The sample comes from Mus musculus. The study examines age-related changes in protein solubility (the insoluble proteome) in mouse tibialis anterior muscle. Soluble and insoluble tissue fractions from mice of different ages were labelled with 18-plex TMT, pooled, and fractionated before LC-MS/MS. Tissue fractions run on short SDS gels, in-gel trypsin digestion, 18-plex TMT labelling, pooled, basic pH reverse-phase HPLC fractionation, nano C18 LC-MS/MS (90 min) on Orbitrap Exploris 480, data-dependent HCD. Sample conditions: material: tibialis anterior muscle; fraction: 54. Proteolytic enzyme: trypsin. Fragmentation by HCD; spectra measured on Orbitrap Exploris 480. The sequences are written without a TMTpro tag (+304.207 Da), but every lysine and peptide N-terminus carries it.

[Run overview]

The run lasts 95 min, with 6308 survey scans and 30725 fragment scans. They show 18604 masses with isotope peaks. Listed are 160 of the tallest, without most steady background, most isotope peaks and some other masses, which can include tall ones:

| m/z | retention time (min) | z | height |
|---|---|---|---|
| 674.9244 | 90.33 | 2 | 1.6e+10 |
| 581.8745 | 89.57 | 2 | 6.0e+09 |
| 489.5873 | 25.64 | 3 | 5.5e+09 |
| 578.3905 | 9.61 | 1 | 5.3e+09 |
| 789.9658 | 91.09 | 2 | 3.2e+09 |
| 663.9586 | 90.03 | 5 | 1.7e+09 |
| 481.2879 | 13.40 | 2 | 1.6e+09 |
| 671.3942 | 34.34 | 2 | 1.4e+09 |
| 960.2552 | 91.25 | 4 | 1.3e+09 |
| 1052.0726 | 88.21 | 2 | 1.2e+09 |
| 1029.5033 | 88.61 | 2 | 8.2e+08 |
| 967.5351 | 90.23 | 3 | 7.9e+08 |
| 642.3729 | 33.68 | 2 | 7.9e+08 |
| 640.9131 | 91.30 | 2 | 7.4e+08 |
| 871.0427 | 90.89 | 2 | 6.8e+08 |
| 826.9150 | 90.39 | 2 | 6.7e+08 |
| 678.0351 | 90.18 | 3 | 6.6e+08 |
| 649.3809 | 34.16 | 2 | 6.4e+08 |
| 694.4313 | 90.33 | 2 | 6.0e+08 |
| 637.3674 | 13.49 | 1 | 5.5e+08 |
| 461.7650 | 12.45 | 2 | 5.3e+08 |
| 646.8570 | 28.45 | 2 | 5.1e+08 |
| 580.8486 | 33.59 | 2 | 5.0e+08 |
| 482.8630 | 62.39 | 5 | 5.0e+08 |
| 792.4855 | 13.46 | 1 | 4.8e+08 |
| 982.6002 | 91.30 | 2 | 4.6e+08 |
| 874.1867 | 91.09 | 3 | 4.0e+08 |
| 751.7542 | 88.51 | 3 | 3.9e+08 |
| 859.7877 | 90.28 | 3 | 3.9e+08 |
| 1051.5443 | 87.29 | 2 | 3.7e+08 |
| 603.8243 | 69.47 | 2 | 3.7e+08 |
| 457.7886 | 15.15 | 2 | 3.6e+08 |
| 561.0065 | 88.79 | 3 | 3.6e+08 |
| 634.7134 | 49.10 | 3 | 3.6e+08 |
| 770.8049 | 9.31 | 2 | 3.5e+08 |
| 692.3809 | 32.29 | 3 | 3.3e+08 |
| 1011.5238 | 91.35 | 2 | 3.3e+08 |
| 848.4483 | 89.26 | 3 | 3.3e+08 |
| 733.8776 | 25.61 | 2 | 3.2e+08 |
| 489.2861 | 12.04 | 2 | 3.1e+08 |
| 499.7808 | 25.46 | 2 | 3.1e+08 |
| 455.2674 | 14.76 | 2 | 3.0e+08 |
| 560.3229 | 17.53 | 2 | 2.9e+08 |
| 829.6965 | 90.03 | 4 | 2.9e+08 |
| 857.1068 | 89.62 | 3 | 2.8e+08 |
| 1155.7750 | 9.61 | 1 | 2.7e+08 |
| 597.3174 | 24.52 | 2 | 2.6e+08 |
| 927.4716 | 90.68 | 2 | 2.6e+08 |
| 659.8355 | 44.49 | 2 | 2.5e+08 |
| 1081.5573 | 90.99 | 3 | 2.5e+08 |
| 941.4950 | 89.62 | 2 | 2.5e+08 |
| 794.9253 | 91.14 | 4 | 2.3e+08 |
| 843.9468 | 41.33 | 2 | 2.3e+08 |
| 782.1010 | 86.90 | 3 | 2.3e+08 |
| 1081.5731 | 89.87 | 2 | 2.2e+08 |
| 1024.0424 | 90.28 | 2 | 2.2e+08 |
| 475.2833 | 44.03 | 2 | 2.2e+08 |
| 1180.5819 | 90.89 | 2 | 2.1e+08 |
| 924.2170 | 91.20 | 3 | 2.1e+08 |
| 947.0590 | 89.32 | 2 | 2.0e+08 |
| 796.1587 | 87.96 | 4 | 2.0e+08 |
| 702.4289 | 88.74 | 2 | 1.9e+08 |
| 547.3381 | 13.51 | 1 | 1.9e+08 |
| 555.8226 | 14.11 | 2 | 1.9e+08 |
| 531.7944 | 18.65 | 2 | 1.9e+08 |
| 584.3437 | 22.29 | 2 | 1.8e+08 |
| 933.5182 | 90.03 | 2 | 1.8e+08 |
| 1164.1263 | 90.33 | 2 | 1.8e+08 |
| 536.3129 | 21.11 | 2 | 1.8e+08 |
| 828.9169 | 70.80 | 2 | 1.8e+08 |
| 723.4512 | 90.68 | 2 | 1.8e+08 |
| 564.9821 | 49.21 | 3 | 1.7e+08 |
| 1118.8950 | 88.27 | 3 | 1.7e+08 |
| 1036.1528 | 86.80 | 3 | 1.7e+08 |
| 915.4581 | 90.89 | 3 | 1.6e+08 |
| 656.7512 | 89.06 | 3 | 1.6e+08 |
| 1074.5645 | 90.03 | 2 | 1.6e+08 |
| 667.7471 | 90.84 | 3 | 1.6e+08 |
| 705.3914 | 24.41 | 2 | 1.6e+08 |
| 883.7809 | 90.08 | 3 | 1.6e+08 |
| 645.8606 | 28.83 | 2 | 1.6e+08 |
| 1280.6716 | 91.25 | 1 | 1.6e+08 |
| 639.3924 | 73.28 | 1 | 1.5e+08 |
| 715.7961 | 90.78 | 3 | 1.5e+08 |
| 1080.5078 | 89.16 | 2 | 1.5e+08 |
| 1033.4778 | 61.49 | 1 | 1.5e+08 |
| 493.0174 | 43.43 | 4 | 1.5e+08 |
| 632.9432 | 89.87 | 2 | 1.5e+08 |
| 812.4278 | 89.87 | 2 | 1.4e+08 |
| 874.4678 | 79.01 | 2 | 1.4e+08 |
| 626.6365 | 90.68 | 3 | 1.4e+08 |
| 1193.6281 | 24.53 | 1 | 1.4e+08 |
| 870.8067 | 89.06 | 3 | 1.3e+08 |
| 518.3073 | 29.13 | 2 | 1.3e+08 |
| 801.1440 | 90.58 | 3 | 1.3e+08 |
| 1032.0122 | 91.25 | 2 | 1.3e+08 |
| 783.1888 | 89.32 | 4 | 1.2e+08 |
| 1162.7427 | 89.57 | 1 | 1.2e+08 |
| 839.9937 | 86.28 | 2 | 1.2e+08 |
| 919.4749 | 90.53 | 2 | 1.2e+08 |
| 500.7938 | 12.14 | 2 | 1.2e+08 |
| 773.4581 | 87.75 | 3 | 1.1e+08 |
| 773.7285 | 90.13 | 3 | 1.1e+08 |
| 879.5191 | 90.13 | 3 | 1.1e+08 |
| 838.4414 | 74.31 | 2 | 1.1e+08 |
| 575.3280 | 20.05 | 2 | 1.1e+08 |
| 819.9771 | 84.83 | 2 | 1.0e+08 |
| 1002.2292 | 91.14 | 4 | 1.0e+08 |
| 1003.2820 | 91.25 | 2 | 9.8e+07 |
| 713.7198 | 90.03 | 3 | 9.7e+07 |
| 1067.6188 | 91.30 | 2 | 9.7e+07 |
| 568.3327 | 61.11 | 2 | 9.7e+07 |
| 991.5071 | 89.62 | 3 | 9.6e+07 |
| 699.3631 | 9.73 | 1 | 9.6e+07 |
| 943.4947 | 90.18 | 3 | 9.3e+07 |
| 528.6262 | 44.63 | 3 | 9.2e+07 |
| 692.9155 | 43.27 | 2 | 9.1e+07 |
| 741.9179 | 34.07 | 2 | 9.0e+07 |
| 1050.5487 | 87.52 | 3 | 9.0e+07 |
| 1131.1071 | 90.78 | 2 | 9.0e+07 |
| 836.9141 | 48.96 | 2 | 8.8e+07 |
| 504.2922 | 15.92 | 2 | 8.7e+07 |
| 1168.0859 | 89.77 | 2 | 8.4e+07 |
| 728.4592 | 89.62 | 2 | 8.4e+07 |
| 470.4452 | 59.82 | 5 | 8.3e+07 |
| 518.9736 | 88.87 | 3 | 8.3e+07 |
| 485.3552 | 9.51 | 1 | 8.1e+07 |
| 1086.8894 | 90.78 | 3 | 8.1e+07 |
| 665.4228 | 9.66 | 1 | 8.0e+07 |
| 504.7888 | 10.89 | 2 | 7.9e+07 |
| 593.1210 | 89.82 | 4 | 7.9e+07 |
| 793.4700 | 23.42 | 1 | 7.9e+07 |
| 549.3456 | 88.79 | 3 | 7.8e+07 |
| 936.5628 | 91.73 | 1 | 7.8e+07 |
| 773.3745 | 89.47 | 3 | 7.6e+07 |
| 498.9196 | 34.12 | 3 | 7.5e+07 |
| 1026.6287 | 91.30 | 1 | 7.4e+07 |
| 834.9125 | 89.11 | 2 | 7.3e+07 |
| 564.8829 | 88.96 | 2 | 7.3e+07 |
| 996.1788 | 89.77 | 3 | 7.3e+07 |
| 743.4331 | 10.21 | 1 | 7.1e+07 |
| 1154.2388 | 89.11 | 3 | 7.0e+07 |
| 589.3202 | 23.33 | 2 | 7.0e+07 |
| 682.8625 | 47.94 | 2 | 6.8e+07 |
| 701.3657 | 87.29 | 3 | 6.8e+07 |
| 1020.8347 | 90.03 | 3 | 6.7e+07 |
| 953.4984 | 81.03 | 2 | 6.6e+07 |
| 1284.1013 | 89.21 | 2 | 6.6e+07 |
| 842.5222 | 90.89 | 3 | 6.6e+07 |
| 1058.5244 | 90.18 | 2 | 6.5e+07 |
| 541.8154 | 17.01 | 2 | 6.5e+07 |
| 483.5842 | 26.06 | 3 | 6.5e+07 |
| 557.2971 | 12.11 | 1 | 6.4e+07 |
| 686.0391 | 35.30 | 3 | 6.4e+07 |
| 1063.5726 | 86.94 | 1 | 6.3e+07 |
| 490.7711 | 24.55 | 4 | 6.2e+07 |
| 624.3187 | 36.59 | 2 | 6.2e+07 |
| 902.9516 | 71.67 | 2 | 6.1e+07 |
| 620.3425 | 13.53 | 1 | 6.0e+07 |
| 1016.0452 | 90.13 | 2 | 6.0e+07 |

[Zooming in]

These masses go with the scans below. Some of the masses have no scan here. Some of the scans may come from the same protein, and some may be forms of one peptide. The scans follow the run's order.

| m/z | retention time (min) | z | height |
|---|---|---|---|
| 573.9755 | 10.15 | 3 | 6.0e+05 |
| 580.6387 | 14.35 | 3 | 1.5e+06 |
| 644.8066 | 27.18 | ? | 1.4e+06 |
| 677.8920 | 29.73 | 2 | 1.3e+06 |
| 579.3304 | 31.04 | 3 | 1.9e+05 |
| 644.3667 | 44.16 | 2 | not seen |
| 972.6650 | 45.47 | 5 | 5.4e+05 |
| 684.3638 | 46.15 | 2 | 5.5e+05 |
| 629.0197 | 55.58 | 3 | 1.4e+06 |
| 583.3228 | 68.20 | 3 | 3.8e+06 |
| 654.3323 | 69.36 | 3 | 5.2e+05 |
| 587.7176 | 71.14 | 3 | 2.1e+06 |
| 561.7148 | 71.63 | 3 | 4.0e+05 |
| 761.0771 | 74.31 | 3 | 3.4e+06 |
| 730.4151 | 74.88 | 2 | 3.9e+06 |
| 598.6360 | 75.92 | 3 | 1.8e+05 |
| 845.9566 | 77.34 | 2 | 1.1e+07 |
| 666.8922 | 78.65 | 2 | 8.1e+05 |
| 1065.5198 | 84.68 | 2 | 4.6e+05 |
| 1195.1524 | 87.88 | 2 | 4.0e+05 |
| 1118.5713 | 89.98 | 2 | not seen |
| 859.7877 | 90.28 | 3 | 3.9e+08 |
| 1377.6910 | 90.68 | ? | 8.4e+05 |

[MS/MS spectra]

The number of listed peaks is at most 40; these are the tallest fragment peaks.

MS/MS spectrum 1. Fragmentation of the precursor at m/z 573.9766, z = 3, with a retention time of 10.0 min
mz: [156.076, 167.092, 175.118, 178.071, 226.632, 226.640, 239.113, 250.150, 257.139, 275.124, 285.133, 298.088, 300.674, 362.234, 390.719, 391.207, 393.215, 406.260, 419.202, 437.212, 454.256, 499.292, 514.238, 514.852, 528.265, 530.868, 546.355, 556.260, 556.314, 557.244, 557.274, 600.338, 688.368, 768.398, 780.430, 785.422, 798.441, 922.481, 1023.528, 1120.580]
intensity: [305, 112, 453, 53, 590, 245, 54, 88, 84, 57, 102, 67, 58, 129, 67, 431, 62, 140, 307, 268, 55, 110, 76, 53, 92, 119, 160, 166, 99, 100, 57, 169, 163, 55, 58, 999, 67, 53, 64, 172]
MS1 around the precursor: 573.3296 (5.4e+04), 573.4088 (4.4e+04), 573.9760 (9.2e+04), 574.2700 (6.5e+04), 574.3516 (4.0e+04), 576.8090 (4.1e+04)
Fragment ions:
175.118 y1
688.368 y6
785.422 y7
393.215 y7(2+)
922.481 y8
1023.528 y9
1120.580 y10
362.234 b1
499.292 b2
250.150 b2(2+)
600.338 b3
300.674 b3(2+)
798.441 b5
257.139 y4-NH3(2+)
768.398 y7-NH3
780.430 b5-H2O
390.719 b5-H2O(2+)
239.113 HT internal
437.212 HTPT internal
Top candidate: GHTPTHPGTLNQR (0.99)

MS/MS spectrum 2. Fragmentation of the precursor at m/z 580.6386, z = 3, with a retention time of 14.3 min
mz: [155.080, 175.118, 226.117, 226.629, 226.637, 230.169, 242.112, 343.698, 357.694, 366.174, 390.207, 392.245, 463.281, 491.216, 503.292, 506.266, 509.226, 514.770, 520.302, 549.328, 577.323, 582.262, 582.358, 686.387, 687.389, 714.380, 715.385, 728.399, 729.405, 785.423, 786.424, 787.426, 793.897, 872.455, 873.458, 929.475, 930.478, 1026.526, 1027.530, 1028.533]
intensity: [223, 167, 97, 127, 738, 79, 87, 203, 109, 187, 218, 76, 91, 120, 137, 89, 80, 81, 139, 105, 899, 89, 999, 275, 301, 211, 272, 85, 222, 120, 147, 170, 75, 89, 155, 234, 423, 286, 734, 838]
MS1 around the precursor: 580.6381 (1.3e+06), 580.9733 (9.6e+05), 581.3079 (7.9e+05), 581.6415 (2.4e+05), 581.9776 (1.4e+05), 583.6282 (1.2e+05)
Fragment ions:
175.118 y1
390.207 y4
503.292 y5
728.399 y7
785.423 y8
872.455 y9
929.475 y10
1026.526 y11
392.245 b1
463.281 b2
520.302 b3
577.323 b4
714.380 b5
357.694 b5(2+)
549.328 a4
686.387 a5
242.112 PGS internal
Top candidate: SAGGHPGSGPQLGTGR (0.99)

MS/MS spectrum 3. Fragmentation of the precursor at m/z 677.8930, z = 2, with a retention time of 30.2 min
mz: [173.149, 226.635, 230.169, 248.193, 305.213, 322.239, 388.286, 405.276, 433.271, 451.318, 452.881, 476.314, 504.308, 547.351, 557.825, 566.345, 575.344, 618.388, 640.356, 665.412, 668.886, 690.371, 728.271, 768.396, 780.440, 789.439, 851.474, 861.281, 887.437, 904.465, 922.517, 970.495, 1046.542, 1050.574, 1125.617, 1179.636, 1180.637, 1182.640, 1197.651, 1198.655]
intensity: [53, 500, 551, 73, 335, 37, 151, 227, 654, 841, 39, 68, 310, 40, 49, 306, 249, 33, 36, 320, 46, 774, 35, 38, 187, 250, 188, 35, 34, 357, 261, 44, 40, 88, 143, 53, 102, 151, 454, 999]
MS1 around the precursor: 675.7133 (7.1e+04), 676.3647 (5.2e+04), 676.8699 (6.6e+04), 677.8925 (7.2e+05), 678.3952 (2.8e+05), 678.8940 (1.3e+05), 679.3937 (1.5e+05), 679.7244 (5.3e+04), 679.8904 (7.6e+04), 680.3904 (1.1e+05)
Fragment ions:
451.318 y1
566.345 y2
665.412 y3
780.440 y4
851.474 y5
922.517 y6
433.271 b1
504.308 b2
575.344 b3
690.371 b4
789.439 b5
904.465 b6
887.437 b6-NH3
405.276 a1
476.314 a2
547.351 a3
668.886 parent-H2O(2+)
305.213 cleaved tag
Top candidate: QAADVDK (0.99)

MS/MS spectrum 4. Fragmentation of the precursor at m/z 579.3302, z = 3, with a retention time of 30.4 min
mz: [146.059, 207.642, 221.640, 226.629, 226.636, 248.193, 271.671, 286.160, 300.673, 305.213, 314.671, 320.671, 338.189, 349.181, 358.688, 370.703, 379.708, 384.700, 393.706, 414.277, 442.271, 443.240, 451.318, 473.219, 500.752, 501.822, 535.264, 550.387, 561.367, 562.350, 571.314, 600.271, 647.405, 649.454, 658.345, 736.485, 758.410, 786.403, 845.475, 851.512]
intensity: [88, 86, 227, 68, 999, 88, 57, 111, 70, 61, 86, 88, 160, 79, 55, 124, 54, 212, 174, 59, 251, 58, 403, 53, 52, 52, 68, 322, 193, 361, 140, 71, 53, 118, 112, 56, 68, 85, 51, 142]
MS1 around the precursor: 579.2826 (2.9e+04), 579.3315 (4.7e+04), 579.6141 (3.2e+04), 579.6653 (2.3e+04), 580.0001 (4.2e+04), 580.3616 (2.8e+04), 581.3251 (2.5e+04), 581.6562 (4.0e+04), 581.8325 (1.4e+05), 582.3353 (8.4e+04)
Fragment ions:
451.318 y1
550.387 y2
649.454 y3
736.485 y4
851.512 y5
442.271 b1
221.640 b1(2+)
571.314 b2
286.160 b2(2+)
658.345 b3
786.403 b4
393.706 b4(2+)
443.240 b5(2+)
500.752 b6(2+)
320.671 b3-H2O(2+)
384.700 b4-H2O(2+)
535.264 b7-H2O(2+)
414.277 a1
758.410 a4
305.213 cleaved tag
Top candidate: HESQVDSVVK (0.99)

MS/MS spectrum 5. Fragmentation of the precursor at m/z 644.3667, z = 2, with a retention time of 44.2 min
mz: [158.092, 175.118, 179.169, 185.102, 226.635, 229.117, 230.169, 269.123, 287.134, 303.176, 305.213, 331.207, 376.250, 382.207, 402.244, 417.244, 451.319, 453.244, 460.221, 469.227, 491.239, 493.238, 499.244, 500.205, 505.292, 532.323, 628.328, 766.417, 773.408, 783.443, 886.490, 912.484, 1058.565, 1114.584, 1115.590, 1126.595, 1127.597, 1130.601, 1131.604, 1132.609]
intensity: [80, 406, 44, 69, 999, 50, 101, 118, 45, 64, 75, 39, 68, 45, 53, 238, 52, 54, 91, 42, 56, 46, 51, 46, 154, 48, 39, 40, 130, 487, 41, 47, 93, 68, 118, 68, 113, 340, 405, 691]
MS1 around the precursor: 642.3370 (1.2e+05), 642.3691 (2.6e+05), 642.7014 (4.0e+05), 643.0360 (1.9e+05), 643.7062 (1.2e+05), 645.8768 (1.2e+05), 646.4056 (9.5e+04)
Fragment ions:
175.118 y1
331.207 y3
402.244 y4
783.443 y8
912.484 y9
376.250 b1
505.292 b2
773.408 b5
886.490 b6
158.092 y1-NH3
766.417 y8-NH3
269.123 PGN internal
382.207 PGNL internal
453.244 PGNLA internal
305.213 cleaved tag
Top candidate: AEPGNLAGVR (0.99)

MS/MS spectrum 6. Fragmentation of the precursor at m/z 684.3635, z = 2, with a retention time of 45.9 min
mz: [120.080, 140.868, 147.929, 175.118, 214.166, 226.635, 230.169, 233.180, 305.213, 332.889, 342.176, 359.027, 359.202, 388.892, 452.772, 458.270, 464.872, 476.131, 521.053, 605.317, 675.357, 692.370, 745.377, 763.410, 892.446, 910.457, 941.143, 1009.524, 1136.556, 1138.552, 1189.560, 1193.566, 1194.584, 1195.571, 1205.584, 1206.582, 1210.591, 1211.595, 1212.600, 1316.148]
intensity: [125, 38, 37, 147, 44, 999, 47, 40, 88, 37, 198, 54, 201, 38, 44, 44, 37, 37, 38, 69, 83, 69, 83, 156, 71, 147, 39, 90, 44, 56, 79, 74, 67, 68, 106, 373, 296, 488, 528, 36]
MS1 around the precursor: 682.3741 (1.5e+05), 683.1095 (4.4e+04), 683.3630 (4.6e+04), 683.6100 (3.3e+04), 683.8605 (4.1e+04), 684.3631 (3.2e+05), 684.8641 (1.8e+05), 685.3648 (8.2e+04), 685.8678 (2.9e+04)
Fragment ions:
175.118 y1
359.202 y3
458.270 y4
692.370 y6
892.446 y8
605.317 b3
910.457 b6
1009.524 b7
342.176 y3-NH3
745.377 b5-H2O
675.357 parent-H2O(2+)
120.080 imm F
305.213 cleaved tag
Top candidate: GNEASFVPSR (0.99)

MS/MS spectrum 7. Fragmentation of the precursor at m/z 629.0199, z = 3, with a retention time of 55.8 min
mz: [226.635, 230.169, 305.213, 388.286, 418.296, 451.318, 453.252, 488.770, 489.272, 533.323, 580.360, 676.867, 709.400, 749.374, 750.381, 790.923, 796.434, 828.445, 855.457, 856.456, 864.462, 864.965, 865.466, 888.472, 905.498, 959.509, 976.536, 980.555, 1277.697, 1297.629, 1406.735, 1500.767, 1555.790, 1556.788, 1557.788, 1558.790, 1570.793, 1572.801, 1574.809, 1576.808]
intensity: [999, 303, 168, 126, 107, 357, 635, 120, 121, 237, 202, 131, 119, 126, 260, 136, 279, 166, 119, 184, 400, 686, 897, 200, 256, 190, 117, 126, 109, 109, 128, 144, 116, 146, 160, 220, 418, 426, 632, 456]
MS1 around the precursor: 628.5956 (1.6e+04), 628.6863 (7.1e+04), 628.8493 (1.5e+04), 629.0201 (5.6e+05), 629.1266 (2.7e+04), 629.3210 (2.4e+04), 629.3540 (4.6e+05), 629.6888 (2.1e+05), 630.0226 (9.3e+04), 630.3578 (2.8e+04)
Fragment ions:
451.318 y1
580.360 y2
709.400 y3
796.434 y4
980.555 y6
676.867 y9(2+)
418.296 b1
533.323 b2
905.498 b5
453.252 b5(2+)
976.536 b6
488.770 b6(2+)
888.472 b5-NH3
959.509 b6-NH3
305.213 cleaved tag
489.272 b6(2+) M+1
Top candidate: IDRTDAISEEK (0.99)

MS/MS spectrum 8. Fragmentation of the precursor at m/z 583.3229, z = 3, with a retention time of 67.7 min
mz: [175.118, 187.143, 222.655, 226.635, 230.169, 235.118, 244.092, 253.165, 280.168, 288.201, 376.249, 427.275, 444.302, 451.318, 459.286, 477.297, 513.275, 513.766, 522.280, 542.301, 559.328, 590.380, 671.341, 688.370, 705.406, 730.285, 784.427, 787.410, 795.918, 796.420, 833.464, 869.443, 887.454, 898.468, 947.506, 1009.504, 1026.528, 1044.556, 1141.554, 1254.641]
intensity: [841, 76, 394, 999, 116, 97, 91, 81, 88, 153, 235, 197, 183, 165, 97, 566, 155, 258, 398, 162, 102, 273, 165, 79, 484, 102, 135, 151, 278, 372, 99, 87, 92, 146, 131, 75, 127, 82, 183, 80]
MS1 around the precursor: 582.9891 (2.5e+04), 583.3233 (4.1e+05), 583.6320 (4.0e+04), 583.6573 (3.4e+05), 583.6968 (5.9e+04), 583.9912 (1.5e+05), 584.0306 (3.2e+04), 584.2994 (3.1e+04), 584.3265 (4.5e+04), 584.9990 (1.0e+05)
Fragment ions:
175.118 y1
444.302 y3
222.655 y3(2+)
559.328 y4
280.168 y4(2+)
688.370 y5
522.280 y8(2+)
376.249 b1
477.297 b2
590.380 b3
705.406 b4
833.464 b5
947.506 b6
427.275 y3-NH3
542.301 y4-NH3
671.341 y5-NH3
784.427 y6-NH3
898.468 y7-NH3
1026.528 y8-NH3
513.275 y8-H2O(2+)
513.766 y8-NH3(2+)
1141.554 y9-NH3
1254.641 y10-NH3
459.286 b2-H2O
244.092 DQ internal
Top candidate: ATIDQNLEDLRR (0.99)

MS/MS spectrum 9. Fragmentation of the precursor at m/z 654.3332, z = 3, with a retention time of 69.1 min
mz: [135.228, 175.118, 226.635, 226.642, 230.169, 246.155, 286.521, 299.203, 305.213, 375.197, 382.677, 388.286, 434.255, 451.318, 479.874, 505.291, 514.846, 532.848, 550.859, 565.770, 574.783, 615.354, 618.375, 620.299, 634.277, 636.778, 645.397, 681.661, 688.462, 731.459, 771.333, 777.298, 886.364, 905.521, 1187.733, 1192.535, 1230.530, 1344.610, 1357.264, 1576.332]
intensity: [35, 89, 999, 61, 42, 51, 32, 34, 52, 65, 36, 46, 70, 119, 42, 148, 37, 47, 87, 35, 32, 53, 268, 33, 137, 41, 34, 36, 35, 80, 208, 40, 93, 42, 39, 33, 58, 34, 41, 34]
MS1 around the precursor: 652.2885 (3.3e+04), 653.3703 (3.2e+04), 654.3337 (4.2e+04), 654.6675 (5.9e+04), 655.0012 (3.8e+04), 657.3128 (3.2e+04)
Fragment ions:
175.118 y1
246.155 y2
375.197 y3
634.277 y6
771.333 y7
886.364 y8
1230.530 y12
434.255 b1
505.291 b2
618.375 b3
731.459 b4
905.521 b6
305.213 cleaved tag
Top candidate: EALLSSAVDHGSDEAR (0.99)

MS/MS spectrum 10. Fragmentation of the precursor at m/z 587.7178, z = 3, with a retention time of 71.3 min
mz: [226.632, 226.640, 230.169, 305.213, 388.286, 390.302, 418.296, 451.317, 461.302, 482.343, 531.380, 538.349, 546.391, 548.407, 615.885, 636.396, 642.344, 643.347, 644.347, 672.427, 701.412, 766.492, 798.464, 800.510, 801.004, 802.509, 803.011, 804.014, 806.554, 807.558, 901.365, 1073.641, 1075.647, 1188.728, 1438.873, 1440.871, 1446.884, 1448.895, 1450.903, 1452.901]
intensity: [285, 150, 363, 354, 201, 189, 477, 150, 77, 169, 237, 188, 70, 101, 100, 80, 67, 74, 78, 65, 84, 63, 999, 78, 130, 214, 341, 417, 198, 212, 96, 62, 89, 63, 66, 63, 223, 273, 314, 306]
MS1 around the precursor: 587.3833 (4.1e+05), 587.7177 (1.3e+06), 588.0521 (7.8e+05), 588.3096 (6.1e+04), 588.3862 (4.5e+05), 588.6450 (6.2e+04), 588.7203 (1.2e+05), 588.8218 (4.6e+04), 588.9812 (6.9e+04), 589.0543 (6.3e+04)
Fragment ions:
451.317 y1
538.349 y2
701.412 y3
798.464 y4
615.885 y5(2+)
672.427 y6(2+)
418.296 b1
531.380 b2
482.343 b3(2+)
390.302 a1
305.213 cleaved tag
Top candidate: IIKPYSK (0.99)

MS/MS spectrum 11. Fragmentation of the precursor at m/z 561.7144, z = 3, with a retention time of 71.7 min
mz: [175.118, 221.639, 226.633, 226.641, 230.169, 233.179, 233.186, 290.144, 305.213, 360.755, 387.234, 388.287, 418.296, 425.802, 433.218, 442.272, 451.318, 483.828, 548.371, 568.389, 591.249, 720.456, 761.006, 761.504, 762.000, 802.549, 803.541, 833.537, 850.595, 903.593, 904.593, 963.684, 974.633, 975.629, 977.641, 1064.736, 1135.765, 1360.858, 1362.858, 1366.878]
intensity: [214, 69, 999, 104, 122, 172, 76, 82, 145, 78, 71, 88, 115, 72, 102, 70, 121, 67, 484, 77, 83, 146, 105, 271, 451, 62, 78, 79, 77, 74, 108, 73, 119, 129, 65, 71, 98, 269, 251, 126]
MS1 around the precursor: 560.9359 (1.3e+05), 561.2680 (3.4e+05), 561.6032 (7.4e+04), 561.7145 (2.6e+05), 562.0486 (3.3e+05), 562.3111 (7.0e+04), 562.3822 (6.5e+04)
Fragment ions:
451.318 y1
548.371 y2
720.456 y4
833.537 y5
850.595 b2
425.802 b2(2+)
963.684 b3
1135.765 b5
568.389 b5(2+)
305.213 cleaved tag
Top candidate: KLIATPK (0.98)

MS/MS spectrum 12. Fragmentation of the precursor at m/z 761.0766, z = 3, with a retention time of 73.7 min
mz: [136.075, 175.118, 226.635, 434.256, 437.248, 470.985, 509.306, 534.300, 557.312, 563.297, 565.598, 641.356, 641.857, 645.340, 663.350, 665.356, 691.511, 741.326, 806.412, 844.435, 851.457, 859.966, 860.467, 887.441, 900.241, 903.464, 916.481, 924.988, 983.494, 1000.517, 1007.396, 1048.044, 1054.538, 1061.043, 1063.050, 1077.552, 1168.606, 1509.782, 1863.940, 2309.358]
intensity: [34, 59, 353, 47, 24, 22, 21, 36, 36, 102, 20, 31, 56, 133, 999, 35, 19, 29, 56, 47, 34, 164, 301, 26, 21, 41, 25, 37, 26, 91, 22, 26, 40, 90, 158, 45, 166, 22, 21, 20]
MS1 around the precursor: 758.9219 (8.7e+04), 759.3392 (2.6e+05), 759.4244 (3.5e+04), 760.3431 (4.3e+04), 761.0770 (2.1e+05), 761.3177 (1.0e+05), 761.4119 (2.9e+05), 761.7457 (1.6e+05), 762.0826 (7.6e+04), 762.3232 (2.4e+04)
Fragment ions:
175.118 y1
806.412 y8
903.464 y9
1000.517 y10
1168.606 y12
859.966 y17(2+)
434.256 b1
563.297 b2
844.435 b5
557.312 b7(2+)
641.356 b9(2+)
983.494 y10-NH3
851.457 y17-NH3(2+)
136.075 imm Y
860.467 y17(2+) M+1
Top candidate: EEPPSLRPAPPPISGGGYR (0.90)

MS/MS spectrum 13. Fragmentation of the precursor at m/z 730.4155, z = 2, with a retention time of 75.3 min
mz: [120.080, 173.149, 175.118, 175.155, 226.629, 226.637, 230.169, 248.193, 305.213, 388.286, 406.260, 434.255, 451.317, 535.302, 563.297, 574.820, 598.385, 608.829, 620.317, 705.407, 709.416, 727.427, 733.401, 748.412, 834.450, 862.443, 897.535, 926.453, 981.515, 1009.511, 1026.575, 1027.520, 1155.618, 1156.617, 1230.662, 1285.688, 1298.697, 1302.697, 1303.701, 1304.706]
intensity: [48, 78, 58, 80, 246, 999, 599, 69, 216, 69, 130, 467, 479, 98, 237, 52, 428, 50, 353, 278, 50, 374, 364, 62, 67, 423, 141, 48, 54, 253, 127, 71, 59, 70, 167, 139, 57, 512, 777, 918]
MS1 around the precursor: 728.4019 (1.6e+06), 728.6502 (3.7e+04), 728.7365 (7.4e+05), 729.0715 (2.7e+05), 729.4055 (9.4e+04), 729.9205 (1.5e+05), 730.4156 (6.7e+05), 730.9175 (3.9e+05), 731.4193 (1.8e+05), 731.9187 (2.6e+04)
Fragment ions:
451.317 y1
598.385 y2
727.427 y3
897.535 y5
1026.575 y6
434.255 b1
563.297 b2
620.317 b3
733.401 b4
862.443 b5
1009.511 b6
709.416 y3-H2O
406.260 a1
535.302 a2
705.407 a4
834.450 a5
981.515 a6
120.080 imm F
305.213 cleaved tag
Top candidate: EEGIEFK (0.99)

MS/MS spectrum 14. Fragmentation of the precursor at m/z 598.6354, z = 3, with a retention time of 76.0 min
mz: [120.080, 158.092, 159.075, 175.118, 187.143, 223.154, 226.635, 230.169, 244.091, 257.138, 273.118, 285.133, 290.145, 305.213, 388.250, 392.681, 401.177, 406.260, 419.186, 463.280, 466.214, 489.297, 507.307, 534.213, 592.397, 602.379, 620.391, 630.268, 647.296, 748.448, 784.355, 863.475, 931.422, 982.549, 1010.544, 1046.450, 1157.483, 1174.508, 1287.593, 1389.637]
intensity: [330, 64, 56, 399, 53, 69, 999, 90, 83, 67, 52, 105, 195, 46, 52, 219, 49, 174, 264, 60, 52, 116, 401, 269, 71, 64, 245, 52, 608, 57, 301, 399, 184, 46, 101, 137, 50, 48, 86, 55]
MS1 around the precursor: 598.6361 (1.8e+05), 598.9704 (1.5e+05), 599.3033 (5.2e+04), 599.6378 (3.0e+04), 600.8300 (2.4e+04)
Fragment ions:
175.118 y1
290.145 y2
419.186 y3
534.213 y4
647.296 y5
784.355 y6
392.681 y6(2+)
931.422 y7
466.214 y7(2+)
1046.450 y8
1174.508 y9
1287.593 y10
406.260 b1
507.307 b2
620.391 b3
748.448 b4
863.475 b5
1010.544 b6
158.092 y1-NH3
273.118 y2-NH3
401.177 y3-H2O
630.268 y5-NH3
1157.483 y9-NH3
489.297 b2-H2O
602.379 b3-H2O
592.397 a3
982.549 a6
244.091 QD internal
257.138 FH-CO internal
285.133 FH internal
120.080 imm F
305.213 cleaved tag
Top candidate: TTLQDFHLDEDR (0.99)

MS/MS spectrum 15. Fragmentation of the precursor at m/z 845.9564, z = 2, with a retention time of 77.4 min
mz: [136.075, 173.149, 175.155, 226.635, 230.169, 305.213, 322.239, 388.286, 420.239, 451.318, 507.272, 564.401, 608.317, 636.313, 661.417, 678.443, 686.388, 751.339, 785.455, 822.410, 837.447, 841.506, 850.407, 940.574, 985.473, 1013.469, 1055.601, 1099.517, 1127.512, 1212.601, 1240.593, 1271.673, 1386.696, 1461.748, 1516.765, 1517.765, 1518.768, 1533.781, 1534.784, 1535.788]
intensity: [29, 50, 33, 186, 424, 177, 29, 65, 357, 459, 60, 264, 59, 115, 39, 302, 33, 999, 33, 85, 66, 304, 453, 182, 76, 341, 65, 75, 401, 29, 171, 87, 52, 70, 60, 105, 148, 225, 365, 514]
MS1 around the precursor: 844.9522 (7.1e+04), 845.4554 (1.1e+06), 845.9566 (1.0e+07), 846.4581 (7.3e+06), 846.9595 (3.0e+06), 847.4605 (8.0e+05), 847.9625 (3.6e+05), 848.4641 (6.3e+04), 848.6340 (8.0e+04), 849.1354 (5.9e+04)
Fragment ions:
451.318 y1
564.401 y2
678.443 y3
841.506 y4
940.574 y5
1055.601 y6
1271.673 y8
420.239 b1
507.272 b2
636.313 b3
751.339 b4
850.407 b5
1013.469 b6
1127.512 b7
1240.593 b8
661.417 y3-NH3
608.317 a3
822.410 a5
985.473 a6
1099.517 a7
1212.601 a8
837.447 parent-NH3(2+)
136.075 imm Y
305.213 cleaved tag
Top candidate: DSEDVYNLK (0.99)

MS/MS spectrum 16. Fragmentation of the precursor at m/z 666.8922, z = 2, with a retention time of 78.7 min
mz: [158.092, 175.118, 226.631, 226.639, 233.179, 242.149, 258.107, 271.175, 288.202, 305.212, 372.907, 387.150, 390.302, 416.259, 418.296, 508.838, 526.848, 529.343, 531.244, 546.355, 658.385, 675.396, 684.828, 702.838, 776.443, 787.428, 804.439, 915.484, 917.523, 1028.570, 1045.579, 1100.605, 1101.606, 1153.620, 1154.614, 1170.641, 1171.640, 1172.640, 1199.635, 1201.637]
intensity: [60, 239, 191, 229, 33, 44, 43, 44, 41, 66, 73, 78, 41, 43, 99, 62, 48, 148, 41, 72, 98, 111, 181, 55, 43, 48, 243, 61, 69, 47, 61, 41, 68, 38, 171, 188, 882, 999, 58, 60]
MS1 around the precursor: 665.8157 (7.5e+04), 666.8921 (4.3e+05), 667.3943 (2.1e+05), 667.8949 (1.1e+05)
Fragment ions:
175.118 y1
288.202 y2
416.259 y3
529.343 y4
658.385 y5
787.428 y6
915.484 y7
418.296 b1
546.355 b2
675.396 b3
804.439 b4
917.523 b5
1045.579 b6
158.092 y1-NH3
271.175 y2-NH3
390.302 a1
776.443 a4
387.150 QEE internal
305.212 cleaved tag
Top candidate: LQEEIQLR (0.99)

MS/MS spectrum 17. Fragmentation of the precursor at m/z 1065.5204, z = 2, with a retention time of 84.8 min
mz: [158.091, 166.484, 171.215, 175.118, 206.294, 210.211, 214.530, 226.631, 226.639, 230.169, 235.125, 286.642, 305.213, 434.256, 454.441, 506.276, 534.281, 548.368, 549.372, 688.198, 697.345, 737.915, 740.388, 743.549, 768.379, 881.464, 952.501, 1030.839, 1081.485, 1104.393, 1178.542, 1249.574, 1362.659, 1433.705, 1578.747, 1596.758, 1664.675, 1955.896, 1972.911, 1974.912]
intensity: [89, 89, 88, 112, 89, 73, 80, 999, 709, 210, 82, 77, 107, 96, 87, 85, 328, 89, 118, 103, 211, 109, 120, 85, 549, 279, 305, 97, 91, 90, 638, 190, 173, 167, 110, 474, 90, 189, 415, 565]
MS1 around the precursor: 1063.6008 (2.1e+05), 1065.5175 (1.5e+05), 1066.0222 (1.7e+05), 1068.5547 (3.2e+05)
Fragment ions:
175.118 y1
506.276 y4
1081.485 y10
1178.542 y11
1249.574 y12
1362.659 y13
1433.705 y14
1596.758 y15
534.281 b3
697.345 b4
768.379 b5
881.464 b6
952.501 b7
158.091 y1-NH3
1578.747 y15-H2O
740.388 a5
305.213 cleaved tag
Top candidate: GGDYALAPGSQSSEMSLR (0.90)

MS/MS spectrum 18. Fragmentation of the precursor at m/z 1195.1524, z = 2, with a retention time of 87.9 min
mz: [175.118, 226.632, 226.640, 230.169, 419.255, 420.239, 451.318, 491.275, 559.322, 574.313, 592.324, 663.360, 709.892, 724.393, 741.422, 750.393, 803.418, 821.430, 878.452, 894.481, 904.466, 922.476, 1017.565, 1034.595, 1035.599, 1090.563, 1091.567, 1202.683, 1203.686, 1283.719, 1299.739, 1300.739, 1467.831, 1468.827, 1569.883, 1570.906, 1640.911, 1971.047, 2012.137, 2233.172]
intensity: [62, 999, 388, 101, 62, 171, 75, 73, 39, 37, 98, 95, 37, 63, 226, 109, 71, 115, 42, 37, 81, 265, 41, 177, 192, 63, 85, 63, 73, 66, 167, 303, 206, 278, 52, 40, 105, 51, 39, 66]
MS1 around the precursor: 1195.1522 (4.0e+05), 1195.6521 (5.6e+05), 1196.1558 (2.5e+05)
Fragment ions:
175.118 y1
741.422 y7
1034.595 y10
1202.683 y12
1299.739 y13
1467.831 y15
420.239 b1
491.275 b2
592.324 b3
663.360 b4
750.393 b5
821.430 b6
922.476 b7
1090.563 b9
724.393 y7-NH3
1017.565 y10-NH3
574.313 b3-H2O
803.418 b6-H2O
904.466 b7-H2O
894.481 a7
559.322 PPAPPV internal
1035.599 y10 M+1
1091.567 b9 M+1
1203.686 y12 M+1
1468.827 y15 M+1
Top candidate: DATASATPAPPAPPVPPVSSVR (0.99)

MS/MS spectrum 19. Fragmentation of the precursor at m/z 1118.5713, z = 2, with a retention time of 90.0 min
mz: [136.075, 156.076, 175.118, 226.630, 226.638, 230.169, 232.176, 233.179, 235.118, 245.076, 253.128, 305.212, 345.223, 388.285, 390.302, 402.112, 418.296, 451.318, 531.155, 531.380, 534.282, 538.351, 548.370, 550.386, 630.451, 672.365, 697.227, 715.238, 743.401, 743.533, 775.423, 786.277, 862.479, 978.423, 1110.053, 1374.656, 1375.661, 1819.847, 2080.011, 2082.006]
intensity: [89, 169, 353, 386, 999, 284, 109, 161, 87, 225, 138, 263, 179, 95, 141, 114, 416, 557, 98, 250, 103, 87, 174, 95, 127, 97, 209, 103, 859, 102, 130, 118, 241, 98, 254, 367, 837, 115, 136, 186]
Fragment ions:
175.118 y1
345.223 y3
672.365 y6
743.401 y7
1374.656 y13
418.296 b1
531.380 b2
862.479 b5
390.302 a1
1110.053 parent-NH3(2+)
136.075 imm Y
305.212 cleaved tag
Top candidate: LLSEDPANYADAPTEGIR (0.90)

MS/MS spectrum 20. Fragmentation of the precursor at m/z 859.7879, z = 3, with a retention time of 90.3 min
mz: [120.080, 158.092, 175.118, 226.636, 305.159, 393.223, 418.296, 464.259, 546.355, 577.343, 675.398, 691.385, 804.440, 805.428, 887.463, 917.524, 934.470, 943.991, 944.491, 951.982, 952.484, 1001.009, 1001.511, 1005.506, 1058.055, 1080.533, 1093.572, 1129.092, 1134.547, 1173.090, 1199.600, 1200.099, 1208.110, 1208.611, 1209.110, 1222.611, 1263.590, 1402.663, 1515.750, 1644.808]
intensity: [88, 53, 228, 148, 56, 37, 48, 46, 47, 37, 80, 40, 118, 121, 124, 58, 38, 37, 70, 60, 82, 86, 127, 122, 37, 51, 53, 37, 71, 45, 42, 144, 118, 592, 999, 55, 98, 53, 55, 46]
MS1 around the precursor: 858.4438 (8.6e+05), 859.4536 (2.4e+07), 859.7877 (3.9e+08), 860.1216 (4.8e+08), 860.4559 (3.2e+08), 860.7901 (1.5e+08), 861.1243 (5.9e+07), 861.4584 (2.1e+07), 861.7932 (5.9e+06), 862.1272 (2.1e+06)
Compared with scan 16, this peptide measures about 1244.57 Da heavier. The peaks in common include scan 16's b1, b2, b3, b4, b5 and y1.
Fragment ions:
175.118 y1
393.223 y3
464.259 y4
577.343 y5
691.385 y6
805.428 y7
934.470 y8
1005.506 y9
1134.547 y10
1263.590 y11
887.463 y15(2+)
951.982 y16(2+)
1080.533 y18(2+)
418.296 b1
546.355 b2
675.398 b3
804.440 b4
917.524 b5
943.991 b13(2+)
1001.009 b14(2+)
158.092 y1-NH3
305.159 y2-NH3
1402.663 y12-NH3
1515.750 y13-NH3
120.080 imm F
944.491 b13(2+) M+1
952.484 y16(2+) M+1
1001.511 b14(2+) M+1
Top candidate: LQEEIQLREEAENNLAAFR (0.99)

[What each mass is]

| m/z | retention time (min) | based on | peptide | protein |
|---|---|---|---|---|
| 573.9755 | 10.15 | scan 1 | GHTPTHPGTLNQR | Hspg2 |
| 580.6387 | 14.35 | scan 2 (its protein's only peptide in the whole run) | SAGGHPGSGPQLGTGR | Gipc1 (rests on one peptide) |
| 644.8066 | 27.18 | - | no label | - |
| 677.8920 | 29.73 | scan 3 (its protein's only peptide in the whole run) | QAADVDK | Blvrb (rests on one peptide) |
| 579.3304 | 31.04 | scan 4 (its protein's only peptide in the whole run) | HESQVDSVVK | Reep5 (rests on one peptide) |
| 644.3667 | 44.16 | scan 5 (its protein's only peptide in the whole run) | AEPGNLAGVR | Nubp2 (rests on one peptide) |
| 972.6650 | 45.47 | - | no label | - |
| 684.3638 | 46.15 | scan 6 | GNEASFVPSR | Myh11 |
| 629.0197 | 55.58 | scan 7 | IDRTDAISEEK | Sar1a |
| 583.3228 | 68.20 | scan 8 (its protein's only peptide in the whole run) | ATIDQNLEDLRR | Apoa4 (rests on one peptide) |
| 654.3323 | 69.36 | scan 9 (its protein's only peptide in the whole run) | EALLSSAVDHGSDEAR | Cct2 (rests on one peptide) |
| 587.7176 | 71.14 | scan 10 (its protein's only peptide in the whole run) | IIKPYSK | Smyd2 (rests on one peptide) |
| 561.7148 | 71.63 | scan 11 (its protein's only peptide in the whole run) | KLIATPK | Tfb2m (rests on one peptide) |
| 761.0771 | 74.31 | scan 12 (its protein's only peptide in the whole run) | EEPPSLRPAPPPISGGGYR | Fgb (rests on one peptide) |
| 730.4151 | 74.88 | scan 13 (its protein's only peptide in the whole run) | EEGIEFK | Dld (rests on one peptide) |
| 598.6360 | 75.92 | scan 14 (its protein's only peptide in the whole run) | TTLQDFHLDEDR | Serpinf1 (rests on one peptide) |
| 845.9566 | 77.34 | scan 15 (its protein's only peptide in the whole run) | DSEDVYNLK | Cmbl (rests on one peptide) |
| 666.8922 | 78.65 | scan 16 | LQEEIQLR | Des |
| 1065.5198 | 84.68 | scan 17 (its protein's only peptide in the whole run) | GGDYALAPGSQSSEMSLR | H2-D1 (or a close relative) (rests on one peptide) |
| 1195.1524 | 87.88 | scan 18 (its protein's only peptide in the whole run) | DATASATPAPPAPPVPPVSSVR | Jmy (rests on one peptide) |
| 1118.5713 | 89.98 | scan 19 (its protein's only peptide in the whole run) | LLSEDPANYADAPTEGIR | Oplah (rests on one peptide) |
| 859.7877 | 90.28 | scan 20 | LQEEIQLREEAENNLAAFR | Des |
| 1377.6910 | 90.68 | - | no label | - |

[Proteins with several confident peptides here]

- Scans 16 and 20: 2 peptides of Desmin (Des, P31001). These scans cover residues 193-211 of its 469 residues.